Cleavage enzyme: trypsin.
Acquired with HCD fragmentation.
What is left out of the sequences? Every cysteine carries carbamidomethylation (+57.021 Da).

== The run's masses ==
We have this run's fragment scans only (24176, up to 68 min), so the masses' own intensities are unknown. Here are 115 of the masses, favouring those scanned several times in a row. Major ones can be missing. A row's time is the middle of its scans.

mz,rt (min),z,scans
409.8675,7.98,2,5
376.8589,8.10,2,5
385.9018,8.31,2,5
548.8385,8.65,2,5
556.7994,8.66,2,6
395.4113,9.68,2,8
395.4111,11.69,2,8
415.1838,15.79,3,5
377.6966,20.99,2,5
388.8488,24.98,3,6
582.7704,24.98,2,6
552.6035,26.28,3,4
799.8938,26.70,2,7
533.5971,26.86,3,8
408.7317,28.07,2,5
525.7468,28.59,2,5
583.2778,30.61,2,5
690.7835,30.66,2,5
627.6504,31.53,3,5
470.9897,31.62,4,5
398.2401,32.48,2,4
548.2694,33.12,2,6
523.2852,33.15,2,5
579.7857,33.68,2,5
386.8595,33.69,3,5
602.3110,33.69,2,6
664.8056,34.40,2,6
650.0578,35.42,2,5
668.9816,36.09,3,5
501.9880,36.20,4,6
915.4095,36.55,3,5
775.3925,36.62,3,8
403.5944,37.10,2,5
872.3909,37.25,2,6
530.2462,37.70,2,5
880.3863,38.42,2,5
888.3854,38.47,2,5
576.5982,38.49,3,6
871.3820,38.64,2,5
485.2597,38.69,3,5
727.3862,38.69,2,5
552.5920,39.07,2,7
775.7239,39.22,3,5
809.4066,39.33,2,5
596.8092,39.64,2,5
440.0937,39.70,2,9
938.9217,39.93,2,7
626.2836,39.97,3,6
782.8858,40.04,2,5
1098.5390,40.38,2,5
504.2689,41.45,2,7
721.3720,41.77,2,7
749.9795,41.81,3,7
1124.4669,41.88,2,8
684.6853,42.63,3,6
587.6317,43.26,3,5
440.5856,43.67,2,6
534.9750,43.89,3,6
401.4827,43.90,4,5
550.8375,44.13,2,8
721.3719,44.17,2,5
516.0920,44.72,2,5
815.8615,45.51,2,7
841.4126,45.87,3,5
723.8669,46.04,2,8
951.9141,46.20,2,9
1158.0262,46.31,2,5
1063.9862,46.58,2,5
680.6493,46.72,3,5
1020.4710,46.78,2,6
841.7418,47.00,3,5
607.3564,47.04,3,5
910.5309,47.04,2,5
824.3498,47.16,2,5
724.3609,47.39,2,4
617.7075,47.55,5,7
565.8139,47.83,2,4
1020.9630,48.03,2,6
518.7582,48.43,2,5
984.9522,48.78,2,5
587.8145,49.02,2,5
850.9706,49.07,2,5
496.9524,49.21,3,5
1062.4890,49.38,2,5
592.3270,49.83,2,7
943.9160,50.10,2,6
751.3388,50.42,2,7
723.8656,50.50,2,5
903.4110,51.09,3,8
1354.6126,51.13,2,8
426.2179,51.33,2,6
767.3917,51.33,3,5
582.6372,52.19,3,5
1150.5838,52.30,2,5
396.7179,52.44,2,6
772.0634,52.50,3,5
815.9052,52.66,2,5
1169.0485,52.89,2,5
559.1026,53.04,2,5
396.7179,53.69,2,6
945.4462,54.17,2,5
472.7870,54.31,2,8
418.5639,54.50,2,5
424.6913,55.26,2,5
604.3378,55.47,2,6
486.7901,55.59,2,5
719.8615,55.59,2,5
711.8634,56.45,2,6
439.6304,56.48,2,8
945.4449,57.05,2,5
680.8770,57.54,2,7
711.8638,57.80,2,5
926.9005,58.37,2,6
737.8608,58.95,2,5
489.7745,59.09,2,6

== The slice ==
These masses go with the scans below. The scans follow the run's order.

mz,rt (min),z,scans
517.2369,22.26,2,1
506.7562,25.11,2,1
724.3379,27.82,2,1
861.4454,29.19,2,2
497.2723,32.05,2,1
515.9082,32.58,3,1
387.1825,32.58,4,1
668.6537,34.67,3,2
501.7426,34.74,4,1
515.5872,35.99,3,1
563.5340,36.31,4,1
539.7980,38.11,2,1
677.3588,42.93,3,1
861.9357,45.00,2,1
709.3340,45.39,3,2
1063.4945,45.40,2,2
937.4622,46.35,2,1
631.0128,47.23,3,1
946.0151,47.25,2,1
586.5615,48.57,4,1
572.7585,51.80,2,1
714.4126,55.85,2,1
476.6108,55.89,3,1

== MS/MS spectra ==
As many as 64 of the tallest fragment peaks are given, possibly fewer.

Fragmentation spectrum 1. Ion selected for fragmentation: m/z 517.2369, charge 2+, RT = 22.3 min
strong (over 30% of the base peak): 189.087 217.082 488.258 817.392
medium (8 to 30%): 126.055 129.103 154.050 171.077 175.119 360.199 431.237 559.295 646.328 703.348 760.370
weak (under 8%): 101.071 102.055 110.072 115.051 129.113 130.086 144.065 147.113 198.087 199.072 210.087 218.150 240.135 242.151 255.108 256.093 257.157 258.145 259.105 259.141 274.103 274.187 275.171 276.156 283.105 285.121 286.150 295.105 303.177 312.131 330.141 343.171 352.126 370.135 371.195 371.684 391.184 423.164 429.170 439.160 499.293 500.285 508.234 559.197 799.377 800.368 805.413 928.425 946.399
Peak assignments: 102.055 [immonium E], 115.051 [int(GG)], 129.113 [immonium R], 175.119 [y1], 189.087 [a2], 199.072 [b2-H2O], 217.082 [b2], 256.093 [b3-H2O], 259.105 [int(GGGS)], 274.103 [b3], 286.150 [y3-NH3], 303.177 [y3], 343.171 [y4-NH3], 360.199 [y4], 370.135 [b5-H2O], 371.684 [y10-H2O^2], 431.237 [y5], 488.258 [y6], 508.234 [precursor-H2O^2], 559.295 [y7], 646.328 [y8], 703.348 [y9], 760.370 [y10], 799.377 [y11-H2O], 800.368 [y11-NH3], 817.392 [y11], 928.425 [y12-H2O]
Rank 1: SEGGGSAGAGGAR
Confidence: confident, 99%

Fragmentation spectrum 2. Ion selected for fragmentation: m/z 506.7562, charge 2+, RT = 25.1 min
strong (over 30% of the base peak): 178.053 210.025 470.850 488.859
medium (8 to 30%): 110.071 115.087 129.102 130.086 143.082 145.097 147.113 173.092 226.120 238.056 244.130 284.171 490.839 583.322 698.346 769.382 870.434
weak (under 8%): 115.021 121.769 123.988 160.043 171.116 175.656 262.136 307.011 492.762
Peak assignments: 110.071 [immonium H], 115.087 [a2], 129.102 [y1-H2O], 130.086 [y1-NH3], 143.082 [b2], 147.113 [y1], 226.120 [b3-H2O], 244.130 [b3], 284.171 [y2], 583.322 [y5], 698.346 [y6], 769.382 [y7], 870.434 [y8]
Rank 1: AATADGLEHK
Confidence: confident, 99%

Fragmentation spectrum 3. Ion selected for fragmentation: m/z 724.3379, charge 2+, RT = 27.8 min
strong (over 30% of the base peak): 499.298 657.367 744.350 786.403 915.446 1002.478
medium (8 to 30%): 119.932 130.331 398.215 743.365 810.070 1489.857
Peak assignments: 499.298 [y5], 657.367 [y7], 786.403 [y8], 915.446 [y9], 1002.478 [y10]
Rank 1: ATSGESEEGTPGAVR
Confidence: fairly confident, 90%

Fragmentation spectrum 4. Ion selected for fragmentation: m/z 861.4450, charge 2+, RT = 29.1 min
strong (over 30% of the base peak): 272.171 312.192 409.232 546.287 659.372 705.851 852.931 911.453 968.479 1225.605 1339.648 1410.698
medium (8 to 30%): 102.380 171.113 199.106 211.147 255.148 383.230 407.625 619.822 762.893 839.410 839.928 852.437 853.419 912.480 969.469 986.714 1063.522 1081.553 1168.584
Peak assignments: 171.113 [a2], 199.106 [b2], 255.148 [y2-NH3], 272.171 [y2], 312.192 [b3], 383.230 [b4], 409.232 [y3], 546.287 [y4], 659.372 [y5], 705.851 [y13^2], 852.437 [precursor-H2O^2], 852.931 [precursor-NH3^2], 911.453 [y7], 968.479 [y8], 1063.522 [b11], 1081.553 [y9], 1168.584 [y10], 1225.605 [y11], 1339.648 [y12], 1410.698 [y13]
Rank 1: TPIANGSLGHDIHHPR
Confidence: confident, 99%

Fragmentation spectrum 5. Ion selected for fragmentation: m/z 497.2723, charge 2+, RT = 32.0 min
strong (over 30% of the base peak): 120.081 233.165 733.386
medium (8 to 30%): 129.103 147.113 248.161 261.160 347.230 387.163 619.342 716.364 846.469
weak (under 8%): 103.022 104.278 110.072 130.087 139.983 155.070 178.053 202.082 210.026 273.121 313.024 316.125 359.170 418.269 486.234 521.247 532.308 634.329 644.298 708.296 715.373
Peak assignments: 120.081 [immonium F], 129.103 [y1-H2O], 130.087 [y1-NH3], 147.113 [y1], 202.082 [int(NS)], 233.165 [a2], 248.161 [y2], 261.160 [b2], 273.121 [int(SNA)], 316.125 [int(NSN)], 347.230 [y3], 387.163 [int(NSNA)], 418.269 [y4], 532.308 [y5], 619.342 [y6], 715.373 [y7-H2O], 716.364 [y7-NH3], 733.386 [y7], 846.469 [y8]
Rank 1: FINSNAVTK
Confidence: confident, 99%

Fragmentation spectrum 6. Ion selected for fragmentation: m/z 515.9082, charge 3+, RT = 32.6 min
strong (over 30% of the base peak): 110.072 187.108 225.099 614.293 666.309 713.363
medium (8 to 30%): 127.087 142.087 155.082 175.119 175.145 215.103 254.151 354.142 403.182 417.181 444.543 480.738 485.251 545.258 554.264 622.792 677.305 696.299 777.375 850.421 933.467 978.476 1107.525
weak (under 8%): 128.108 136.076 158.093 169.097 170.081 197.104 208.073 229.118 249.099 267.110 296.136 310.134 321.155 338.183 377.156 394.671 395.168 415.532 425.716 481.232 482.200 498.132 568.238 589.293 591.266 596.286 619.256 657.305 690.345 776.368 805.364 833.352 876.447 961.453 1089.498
Peak assignments: 110.072 [immonium H], 136.076 [immonium Y], 158.093 [y1-NH3], 175.119 [y1], 187.108 [a2], 197.104 [int(SH-CO)], 215.103 [b2], 225.099 [int(SH)], 229.118 [int(VE)], 249.099 [int(HE-H2O)], 267.110 [int(HE)], 321.155 [y2-NH3], 338.183 [y2], 354.142 [int(SHE)], 377.156 [int(HEQ-H2O)], 395.168 [int(HEQ)], 415.532 [y9^3], 417.181 [b7^2], 425.716 [y6^2], 444.543 [y10^3], 480.738 [y7-H2O^2], 481.232 [y7-NH3^2], 482.200 [int(SHEQ)], 485.251 [y3], 545.258 [y8-H2O^2], 554.264 [y8^2], 568.238 [b5], 596.286 [y4-H2O], 614.293 [y4], 622.792 [y9^2], 657.305 [y10-H2O^2], 666.309 [y10^2], 677.305 [b11-H2O^2], 696.299 [b6], 713.363 [y5], 805.364 [a7], 833.352 [b7], 850.421 [y6], 961.453 [y7-NH3], 978.476 [y7], 1089.498 [y8-H2O], 1107.525 [y8]
Rank 1: DVSHEQHVEFYR
Confidence: confident, 99%

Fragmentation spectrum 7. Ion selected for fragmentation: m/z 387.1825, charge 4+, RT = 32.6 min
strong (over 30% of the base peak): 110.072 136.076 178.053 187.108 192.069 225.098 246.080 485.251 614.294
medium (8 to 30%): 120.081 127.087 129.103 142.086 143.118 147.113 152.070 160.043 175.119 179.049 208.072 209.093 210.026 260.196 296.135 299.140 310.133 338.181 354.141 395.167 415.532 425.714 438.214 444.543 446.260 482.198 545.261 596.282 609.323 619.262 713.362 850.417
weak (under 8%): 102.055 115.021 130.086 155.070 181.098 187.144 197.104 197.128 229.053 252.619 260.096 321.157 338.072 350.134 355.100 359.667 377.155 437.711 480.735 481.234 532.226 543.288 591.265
The same neutral mass as scan 6, at another charge and at about the same time. Recurring here: scan 6's y2, y3, y4, y5, y6, y6^2, y9^3 and y10^3.
Peak assignments: 102.055 [immonium E], 110.072 [immonium H], 120.081 [immonium F], 136.076 [immonium Y], 175.119 [y1], 187.108 [a2], 197.104 [int(SH-CO)], 225.098 [int(SH)], 299.140 [y4-NH3^2], 321.157 [y2-NH3], 338.181 [y2], 354.141 [int(SHE)], 377.155 [int(HEQ-H2O)], 395.167 [int(HEQ)], 415.532 [y9^3], 425.714 [y6^2], 444.543 [y10^3], 480.735 [y7-H2O^2], 481.234 [y7-NH3^2], 482.198 [int(SHEQ)], 485.251 [y3], 532.226 [int(HEQH)], 545.261 [y8-H2O^2], 596.282 [y4-H2O], 614.294 [y4], 713.362 [y5], 850.417 [y6]
Rank 1: DVSHEQHVEFYR
Confidence: confident, 99%

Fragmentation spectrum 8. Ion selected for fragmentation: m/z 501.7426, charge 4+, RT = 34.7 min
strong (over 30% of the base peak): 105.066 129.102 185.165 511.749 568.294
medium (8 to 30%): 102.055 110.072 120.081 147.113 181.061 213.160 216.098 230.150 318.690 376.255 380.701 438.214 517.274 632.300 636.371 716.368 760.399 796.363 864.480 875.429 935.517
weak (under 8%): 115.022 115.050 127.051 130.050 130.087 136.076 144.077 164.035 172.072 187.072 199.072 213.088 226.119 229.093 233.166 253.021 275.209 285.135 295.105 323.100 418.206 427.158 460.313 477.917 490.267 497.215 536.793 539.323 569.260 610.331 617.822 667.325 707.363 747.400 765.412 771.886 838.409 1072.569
Peak assignments: 102.055 [immonium E], 110.072 [immonium H], 120.081 [immonium F], 129.102 [y1-H2O], 130.087 [y1-NH3], 136.076 [immonium Y], 147.113 [y1], 199.072 [b2-NH3], 216.098 [b2], 229.093 [int(NGG)], 275.209 [y2], 318.690 [y5^2], 376.255 [y3], 427.158 [b5-NH3], 477.917 [y12^3], 490.267 [int(PYTK)], 497.215 [int(PDFH)], 536.793 [y9^2], 539.323 [y4], 610.331 [y10^2], 636.371 [y5], 667.325 [int(PDFHAV)], 707.363 [y12-H2O^2], 716.368 [y12^2], 747.400 [y6-H2O], 765.412 [y6], 771.886 [y13-H2O^2], 864.480 [y7], 935.517 [y8], 1072.569 [y9]
Rank 1: SQNGGEPDFHAVEPYTKK
Confidence: confident, 99%

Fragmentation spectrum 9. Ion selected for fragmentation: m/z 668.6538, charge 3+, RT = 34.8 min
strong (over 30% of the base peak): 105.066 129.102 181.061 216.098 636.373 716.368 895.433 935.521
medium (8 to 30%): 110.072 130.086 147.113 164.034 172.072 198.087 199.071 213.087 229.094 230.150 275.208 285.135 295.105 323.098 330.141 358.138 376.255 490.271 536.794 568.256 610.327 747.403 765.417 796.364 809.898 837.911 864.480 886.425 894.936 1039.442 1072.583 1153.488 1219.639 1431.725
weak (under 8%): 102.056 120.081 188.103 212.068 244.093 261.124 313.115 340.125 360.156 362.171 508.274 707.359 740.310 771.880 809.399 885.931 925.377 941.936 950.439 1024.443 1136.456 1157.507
The same neutral mass as scan 8, in a different charge state and at about the same time. Shared peaks include scan 8's y5, y6, y7, y8, y9, y9^2, y10^2 and y12^2.
Peak assignments: 102.056 [immonium E], 110.072 [immonium H], 120.081 [immonium F], 129.102 [y1-H2O], 130.086 [y1-NH3], 147.113 [y1], 172.072 [int(NG)], 188.103 [a2], 198.087 [b2-H2O], 199.071 [b2-NH3], 213.087 [int(PD)], 216.098 [b2], 229.094 [int(NGG)], 230.150 [int(TK)], 244.093 [int(GGE)], 261.124 [int(PY)], 275.208 [y2], 285.135 [int(FH)], 313.115 [b3-NH3], 330.141 [b3], 358.138 [int(NGGE)], 360.156 [int(PDF)], 362.171 [int(PYT)], 376.255 [y3], 536.794 [y9^2], 568.256 [int(PDFHA)], 610.327 [y10^2], 636.373 [y5], 707.359 [y12-H2O^2], 716.368 [y12^2], 747.403 [y6-H2O], 765.417 [y6], 771.880 [y13-H2O^2], 809.399 [y14^2], 809.898 [y14^2 iso1], 837.911 [y15^2], 864.480 [y7], 885.931 [y16-H2O^2], 886.425 [y16-NH3^2], 894.936 [y16^2], 895.433 [y16^2 iso1], 935.521 [y8], 1072.583 [y9], 1219.639 [y10], 1431.725 [y12]
Rank 1: SQNGGEPDFHAVEPYTKK
Confidence: confident, 99%

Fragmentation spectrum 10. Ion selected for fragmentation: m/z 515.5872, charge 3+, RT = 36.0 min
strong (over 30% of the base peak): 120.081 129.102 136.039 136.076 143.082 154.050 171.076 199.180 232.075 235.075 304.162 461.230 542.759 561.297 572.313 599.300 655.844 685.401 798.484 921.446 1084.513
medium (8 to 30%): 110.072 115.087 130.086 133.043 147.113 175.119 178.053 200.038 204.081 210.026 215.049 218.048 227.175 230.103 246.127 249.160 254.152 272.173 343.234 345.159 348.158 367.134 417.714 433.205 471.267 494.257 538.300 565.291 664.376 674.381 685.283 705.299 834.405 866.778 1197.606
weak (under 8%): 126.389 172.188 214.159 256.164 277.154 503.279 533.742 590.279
Peak assignments: 133.043 [immonium C(cam)], 136.076 [immonium Y], 171.076 [b2-CH4SO], 175.119 [y1], 235.075 [b2], 304.162 [y2], 348.158 [b3], 417.714 [y6^2], 433.205 [y3], 461.230 [y7^2], 494.257 [precursor-CH4SO^3], 542.759 [y8^2], 561.297 [y4], 599.300 [y9^2], 655.844 [y10^2], 674.381 [y5], 834.405 [y6], 921.446 [y7], 1084.513 [y8], 1197.606 [y9]
Rank 1: SM[Oxidation]IIYSCLKEER
Confidence: confident, 99%

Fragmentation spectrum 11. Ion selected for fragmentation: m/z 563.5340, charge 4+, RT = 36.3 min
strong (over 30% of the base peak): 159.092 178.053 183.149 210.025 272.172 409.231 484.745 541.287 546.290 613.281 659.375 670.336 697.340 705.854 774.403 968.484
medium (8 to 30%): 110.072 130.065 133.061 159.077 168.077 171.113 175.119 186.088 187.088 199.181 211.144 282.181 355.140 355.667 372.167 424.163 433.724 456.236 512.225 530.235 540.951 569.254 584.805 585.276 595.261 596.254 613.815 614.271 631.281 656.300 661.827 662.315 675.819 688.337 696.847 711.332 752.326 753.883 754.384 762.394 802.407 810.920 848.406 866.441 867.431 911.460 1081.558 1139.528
Relative to scan 4, this peptide measures about 529.23 Da heavier. The peaks in common include scan 4's y2, y3, y4, y5, y7, y8, y9 and y13^2.
Peak assignments: 110.072 [immonium H], 159.077 [int(SA)], 159.092 [immonium W], 168.077 [b2-H2O], 171.113 [int(LG)], 175.119 [y1], 183.149 [int(PI-CO)], 186.088 [b2], 211.144 [int(PI)], 272.172 [y2], 282.181 [int(PIA)], 355.140 [b3-NH3], 372.167 [b3], 409.231 [y3], 456.236 [y7^2], 484.745 [y8^2], 512.225 [b5-H2O], 530.235 [b5], 540.951 [y15^3], 541.287 [y9^2], 546.290 [y4], 584.805 [y10^2], 631.281 [b6], 659.375 [y5], 661.827 [y12-NH3^2], 670.336 [y12^2], 696.847 [y13-H2O^2], 697.340 [y13-NH3^2], 705.854 [y13^2], 753.883 [y14-NH3^2], 754.384 [y14-NH3^2 iso1], 762.394 [y14^2], 774.403 [y6], 802.407 [y15-NH3^2], 810.920 [y15^2], 911.460 [y7], 968.484 [y8], 1081.558 [y9]
Rank 1: QGWSATPIANGSLGHDIHHPR
Confidence: confident, 99%

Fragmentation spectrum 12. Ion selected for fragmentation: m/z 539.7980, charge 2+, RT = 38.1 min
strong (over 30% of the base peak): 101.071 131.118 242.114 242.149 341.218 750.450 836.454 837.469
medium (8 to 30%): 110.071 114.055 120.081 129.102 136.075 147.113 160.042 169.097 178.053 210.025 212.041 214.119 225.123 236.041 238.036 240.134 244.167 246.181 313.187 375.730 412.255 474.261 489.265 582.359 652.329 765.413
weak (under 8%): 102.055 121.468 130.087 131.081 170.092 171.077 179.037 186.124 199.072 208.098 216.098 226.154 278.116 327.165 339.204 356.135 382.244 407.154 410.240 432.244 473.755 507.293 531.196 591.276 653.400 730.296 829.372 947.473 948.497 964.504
Peak assignments: 101.071 [immonium Q], 114.055 [b1], 129.102 [y1-H2O], 130.087 [y1-NH3], 147.113 [y1], 214.119 [a2], 226.154 [y2-H2O], 240.134 [int(PAA)], 242.114 [b2], 244.167 [y2], 327.165 [int(SPAA)], 339.204 [int(PAAV)], 341.218 [y3], 375.730 [y8^2], 410.240 [y9-H2O^2], 412.255 [y4], 507.293 [int(PAAVAP)], 582.359 [y6], 653.400 [y7], 750.450 [y8]
Rank 1: [Acetyl]-AQSPAAVAPPK
Confidence: confident, 99%
Probably co-isolated: IQALYGGEVK (2+, m/z 539.30): 242.149 [b2], 246.181 [y2], 313.187 [b3], 432.244 [y4], 489.265 [y5], 652.329 [y6], 765.413 [y7], 836.454 [y8], 964.504 [y9]

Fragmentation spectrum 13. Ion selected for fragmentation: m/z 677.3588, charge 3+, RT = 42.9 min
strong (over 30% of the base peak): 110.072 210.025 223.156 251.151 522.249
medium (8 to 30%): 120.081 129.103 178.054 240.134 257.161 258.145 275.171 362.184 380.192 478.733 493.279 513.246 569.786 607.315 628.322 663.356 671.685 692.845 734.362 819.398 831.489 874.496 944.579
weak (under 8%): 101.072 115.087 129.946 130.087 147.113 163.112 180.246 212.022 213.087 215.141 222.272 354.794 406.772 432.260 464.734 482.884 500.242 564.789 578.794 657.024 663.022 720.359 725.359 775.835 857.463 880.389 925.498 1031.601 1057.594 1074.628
Peak assignments: 101.072 [immonium Q], 110.072 [immonium H], 129.103 [y1-H2O], 130.087 [y1-NH3], 147.113 [y1], 213.087 [int(PD)], 215.141 [int(TL)], 223.156 [a2], 251.151 [b2], 257.161 [y2-H2O], 258.145 [y2-NH3], 275.171 [y2], 362.184 [b3-H2O], 380.192 [b3], 432.260 [y3], 478.733 [b8^2], 493.279 [b4], 513.246 [b9-H2O^2], 522.249 [b9^2], 569.786 [b10-H2O^2], 578.794 [b10^2], 607.315 [b5], 628.322 [b11^2], 671.685 [precursor-NH3^3], 692.845 [b12^2], 734.362 [b13-H2O^2], 819.398 [b7], 857.463 [y7-NH3], 874.496 [y7], 1057.594 [y9-NH3], 1074.628 [y9]
Rank 1: HLEINPDHSIVETLR[Deamidated]QK
Confidence: fairly confident, 90%

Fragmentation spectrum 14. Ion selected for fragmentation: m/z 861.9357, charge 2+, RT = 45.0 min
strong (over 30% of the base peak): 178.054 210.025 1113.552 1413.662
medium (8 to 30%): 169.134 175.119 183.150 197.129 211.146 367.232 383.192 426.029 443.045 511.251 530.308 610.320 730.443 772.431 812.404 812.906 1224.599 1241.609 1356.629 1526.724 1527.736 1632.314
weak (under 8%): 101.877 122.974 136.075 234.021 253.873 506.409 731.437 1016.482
Peak assignments: 169.134 [a2], 175.119 [y1], 183.150 [int(PI-CO)], 197.129 [b2], 211.146 [int(PI)], 367.232 [b4], 383.192 [int(PIGD)], 511.251 [int(PIGDQ)], 530.308 [y4], 610.320 [b6], 772.431 [y6], 812.404 [y14^2], 812.906 [y14^2 iso1], 1016.482 [y8], 1113.552 [y9], 1224.599 [y10-NH3], 1241.609 [y10], 1356.629 [y11], 1413.662 [y12], 1526.724 [y13], 1527.736 [y13 iso1]
Rank 1: VPIGDQPEDIENQIR
Confidence: confident, 99%

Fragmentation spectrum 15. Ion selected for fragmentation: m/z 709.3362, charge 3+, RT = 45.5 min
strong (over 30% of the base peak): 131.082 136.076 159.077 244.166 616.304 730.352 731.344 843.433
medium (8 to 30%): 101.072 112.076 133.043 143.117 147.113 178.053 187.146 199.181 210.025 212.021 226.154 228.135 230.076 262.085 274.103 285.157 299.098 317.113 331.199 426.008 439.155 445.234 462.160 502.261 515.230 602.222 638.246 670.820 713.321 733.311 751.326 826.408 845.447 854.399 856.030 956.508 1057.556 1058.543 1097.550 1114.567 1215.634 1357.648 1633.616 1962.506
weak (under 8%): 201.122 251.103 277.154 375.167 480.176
Peak assignments: 131.082 [a2], 133.043 [immonium C(cam)], 136.076 [immonium Y], 147.113 [y1], 159.077 [b2], 226.154 [y2-H2O], 228.135 [int(LN)], 230.076 [int(DGG)], 244.166 [y2], 251.103 [int(SY)], 262.085 [int(CT)], 274.103 [b3], 277.154 [int(YI)], 331.199 [y3], 375.167 [int(ICT)], 445.234 [y4], 502.261 [y5], 616.304 [y6], 638.246 [b7], 713.321 [y7-NH3], 730.352 [y7], 733.311 [b8-H2O], 751.326 [b8], 826.408 [y15^2], 843.433 [y8], 956.508 [y9], 1057.556 [y10], 1097.550 [y11-NH3], 1114.567 [y11], 1215.634 [y12], 1357.648 [y13-H2O]
Rank 1: SADGGSYICTGTLLNNGNSPK
Confidence: fairly confident, 90%

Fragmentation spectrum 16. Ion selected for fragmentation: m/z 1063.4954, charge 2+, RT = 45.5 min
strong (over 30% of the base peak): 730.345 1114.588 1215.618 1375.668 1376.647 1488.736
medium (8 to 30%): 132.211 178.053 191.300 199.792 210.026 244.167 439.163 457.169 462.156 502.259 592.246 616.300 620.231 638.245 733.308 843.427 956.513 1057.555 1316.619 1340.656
The same neutral mass as scan 15, in a different charge state and at about the same time. The peaks in common include scan 15's y5, y6, y7, y8, y9, y10, y11 and y12.
Peak assignments: 244.167 [y2], 457.169 [b6-H2O], 502.259 [y5], 616.300 [y6], 620.231 [b7-H2O], 638.245 [b7], 730.345 [y7], 733.308 [b8-H2O], 843.427 [y8], 956.513 [y9], 1057.555 [y10], 1114.588 [y11], 1215.618 [y12], 1375.668 [y13], 1488.736 [y14]
Rank 1: SADGGSYICTGTLLNNGNSPK
Confidence: confident, 99%

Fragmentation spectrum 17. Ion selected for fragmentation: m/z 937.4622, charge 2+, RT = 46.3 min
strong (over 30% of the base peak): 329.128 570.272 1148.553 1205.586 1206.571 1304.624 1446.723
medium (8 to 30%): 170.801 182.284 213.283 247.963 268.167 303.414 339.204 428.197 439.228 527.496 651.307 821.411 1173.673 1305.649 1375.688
Peak assignments: 268.167 [int(PAV)], 329.128 [b3], 339.204 [int(PAVA)], 428.197 [b4], 439.228 [y3], 570.272 [b6], 651.307 [y5], 821.411 [y7], 1148.553 [y10], 1205.586 [y11], 1304.624 [y12], 1375.688 [y13], 1446.723 [y14]
Rank 1: CPAVAAVGPTEGLPDYTR
Confidence: confident, 99%

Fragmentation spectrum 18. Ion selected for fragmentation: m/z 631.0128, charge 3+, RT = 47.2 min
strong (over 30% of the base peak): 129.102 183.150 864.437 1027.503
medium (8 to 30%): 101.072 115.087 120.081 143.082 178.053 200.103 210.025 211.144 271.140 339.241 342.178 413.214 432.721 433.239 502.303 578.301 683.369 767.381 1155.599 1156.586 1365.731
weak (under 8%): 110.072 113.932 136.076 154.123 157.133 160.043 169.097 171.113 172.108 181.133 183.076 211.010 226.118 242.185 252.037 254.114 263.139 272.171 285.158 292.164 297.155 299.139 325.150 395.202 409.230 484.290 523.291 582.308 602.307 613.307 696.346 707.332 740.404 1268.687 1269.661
Peak assignments: 101.072 [immonium Q], 115.087 [a2], 120.081 [immonium F], 136.076 [immonium Y], 143.082 [b2], 169.097 [int(PA)], 172.108 [int(AQ-CO)], 183.150 [int(IP-CO)], 200.103 [int(AQ)], 211.144 [int(IP)], 242.185 [int(IK)], 254.114 [b3-NH3], 263.139 [y2], 271.140 [b3], 292.164 [int(KY)], 325.150 [b4-NH3], 339.241 [int(PIK)], 342.178 [b4], 395.202 [b5-H2O], 413.214 [b5], 432.721 [y7^2], 502.303 [int(PIKY)], 578.301 [y9^2], 582.308 [y4], 602.307 [int(PANYR)], 683.369 [y11^2], 696.346 [y5], 767.381 [y6], 864.437 [y7], 1027.503 [y8], 1155.599 [y9], 1268.687 [y10], 1365.731 [y11]
Rank 1: AAQAAIPIKYPANYRPF
Confidence: confident, 99%

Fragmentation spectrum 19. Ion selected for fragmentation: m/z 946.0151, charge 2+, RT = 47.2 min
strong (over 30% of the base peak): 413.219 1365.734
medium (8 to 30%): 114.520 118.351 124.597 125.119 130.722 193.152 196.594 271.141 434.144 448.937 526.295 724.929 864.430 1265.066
The same neutral mass as scan 18, at another charge and at about the same time. The peaks in common include scan 18's b3, b5, y7 and y11.
Peak assignments: 271.141 [b3], 413.219 [b5], 526.295 [b6], 864.430 [y7], 1365.734 [y11]
Rank 1: AAQAAIPIKYPANYRPF
Confidence: fairly confident, 90%

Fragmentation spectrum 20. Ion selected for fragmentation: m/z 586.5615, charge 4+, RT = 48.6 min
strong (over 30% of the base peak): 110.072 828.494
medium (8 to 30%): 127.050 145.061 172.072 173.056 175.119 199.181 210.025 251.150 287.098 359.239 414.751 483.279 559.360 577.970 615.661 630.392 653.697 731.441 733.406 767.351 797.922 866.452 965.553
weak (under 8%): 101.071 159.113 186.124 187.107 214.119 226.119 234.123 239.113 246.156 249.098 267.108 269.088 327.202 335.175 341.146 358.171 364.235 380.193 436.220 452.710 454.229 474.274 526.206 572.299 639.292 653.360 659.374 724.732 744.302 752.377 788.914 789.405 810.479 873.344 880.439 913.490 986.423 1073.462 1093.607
Peak assignments: 101.071 [immonium Q], 110.072 [immonium H], 145.061 [a2], 172.072 [int(GN)], 173.056 [b2], 175.119 [y1], 186.124 [int(NV-CO)], 214.119 [int(NV)], 239.113 [int(HE-CO)], 246.156 [y2], 249.098 [int(HE-H2O)], 251.150 [int(LH)], 267.108 [int(HE)], 269.088 [b3-H2O], 287.098 [b3], 327.202 [int(NVL)], 359.239 [y3], 364.235 [int(LLH)], 380.193 [int(LHE)], 414.751 [y8^2], 474.274 [y9-H2O^2], 483.279 [y9^2], 526.206 [int(HEMQ)], 559.360 [y5], 577.970 [y15^3], 615.661 [y16^3], 630.392 [y6], 653.360 [y17^3], 653.697 [y17^3 iso1], 659.374 [y12-NH3^2], 731.441 [y7], 733.406 [y13^2], 788.914 [y14-H2O^2], 789.405 [y14-NH3^2], 797.922 [y14^2], 810.479 [y8-H2O], 828.494 [y8], 866.452 [y15^2], 965.553 [y9], 1093.607 [y10]
Rank 1: DGNVLLHEMQIQHPTASLIAR
Confidence: confident, 99%
Probably co-isolated: VSLEDMYMGK (2+, m/z 586.77): 187.107 [b2], 335.175 [y3], 744.302 [y6], 873.344 [y7], 1073.462 [y9]

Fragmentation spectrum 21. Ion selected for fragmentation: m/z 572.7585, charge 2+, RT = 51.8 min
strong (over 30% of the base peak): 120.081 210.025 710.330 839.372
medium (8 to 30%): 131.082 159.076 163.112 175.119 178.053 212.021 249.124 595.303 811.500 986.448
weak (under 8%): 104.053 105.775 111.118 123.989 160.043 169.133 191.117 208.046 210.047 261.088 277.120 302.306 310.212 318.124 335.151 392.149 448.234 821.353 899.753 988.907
Peak assignments: 120.081 [immonium F], 131.082 [a2], 159.076 [b2], 175.119 [y1], 249.124 [int(FE-CO)], 277.120 [int(FE)], 318.124 [y2-NH3], 335.151 [y2], 392.149 [int(FED)], 448.234 [y3], 595.303 [y4], 710.330 [y5], 839.372 [y6], 986.448 [y7]
Rank 1: SAFEDFLCR
Confidence: confident, 99%

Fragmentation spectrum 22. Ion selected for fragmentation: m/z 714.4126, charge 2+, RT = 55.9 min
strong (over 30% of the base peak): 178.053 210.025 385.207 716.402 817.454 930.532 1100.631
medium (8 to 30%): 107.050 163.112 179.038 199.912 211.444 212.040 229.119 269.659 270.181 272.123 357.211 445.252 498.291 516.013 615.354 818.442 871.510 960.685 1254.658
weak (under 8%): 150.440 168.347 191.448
Peak assignments: 229.119 [b2], 270.181 [int(VGI)], 272.123 [int(DVG)], 357.211 [a4], 385.207 [b4], 445.252 [y5], 498.291 [b5], 615.354 [y7], 716.402 [y8], 817.454 [y9], 930.532 [y10], 1100.631 [y12]
Rank 1: IDVGILTTGLGAAAR
Confidence: confident, 99%

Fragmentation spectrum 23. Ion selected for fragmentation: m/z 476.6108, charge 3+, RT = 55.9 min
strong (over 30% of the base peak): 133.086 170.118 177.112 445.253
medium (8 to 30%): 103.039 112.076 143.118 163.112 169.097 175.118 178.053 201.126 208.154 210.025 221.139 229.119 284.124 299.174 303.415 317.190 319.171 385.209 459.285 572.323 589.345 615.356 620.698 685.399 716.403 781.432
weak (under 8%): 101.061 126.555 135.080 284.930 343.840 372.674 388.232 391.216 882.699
Same neutral mass as scan 22, at another charge and at about the same time. Shared peaks include that scan's b2, b4, y5, y7 and y8.
Peak assignments: 175.118 [y1], 201.126 [a2], 229.119 [b2], 317.190 [y3], 385.209 [b4], 388.232 [y4], 445.253 [y5], 615.356 [y7], 716.403 [y8]
Rank 1: IDVGILTTGLGAAAR
Confidence: confident, 99%

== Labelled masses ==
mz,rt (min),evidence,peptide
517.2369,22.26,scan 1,SEGGGSAGAGGAR
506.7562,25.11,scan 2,AATADGLEHK
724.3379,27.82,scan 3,ATSGESEEGTPGAVR
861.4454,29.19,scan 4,TPIANGSLGHDIHHPR
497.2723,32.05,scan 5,FINSNAVTK
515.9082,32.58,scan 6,DVSHEQHVEFYR
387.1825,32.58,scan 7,DVSHEQHVEFYR
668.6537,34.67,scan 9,SQNGGEPDFHAVEPYTKK
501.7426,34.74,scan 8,SQNGGEPDFHAVEPYTKK
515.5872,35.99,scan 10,SM[Oxidation]IIYSCLKEER
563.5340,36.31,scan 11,QGWSATPIANGSLGHDIHHPR
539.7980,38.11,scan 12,[Acetyl]-AQSPAAVAPPK
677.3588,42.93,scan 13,HLEINPDHSIVETLR[Deamidated]QK
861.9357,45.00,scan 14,VPIGDQPEDIENQIR
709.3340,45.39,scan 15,SADGGSYICTGTLLNNGNSPK
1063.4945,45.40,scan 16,SADGGSYICTGTLLNNGNSPK
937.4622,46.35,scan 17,CPAVAAVGPTEGLPDYTR
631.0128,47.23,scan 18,AAQAAIPIKYPANYRPF
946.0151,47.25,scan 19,AAQAAIPIKYPANYRPF
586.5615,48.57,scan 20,DGNVLLHEMQIQHPTASLIAR
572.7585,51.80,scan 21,SAFEDFLCR
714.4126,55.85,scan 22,IDVGILTTGLGAAAR
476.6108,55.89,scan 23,IDVGILTTGLGAAAR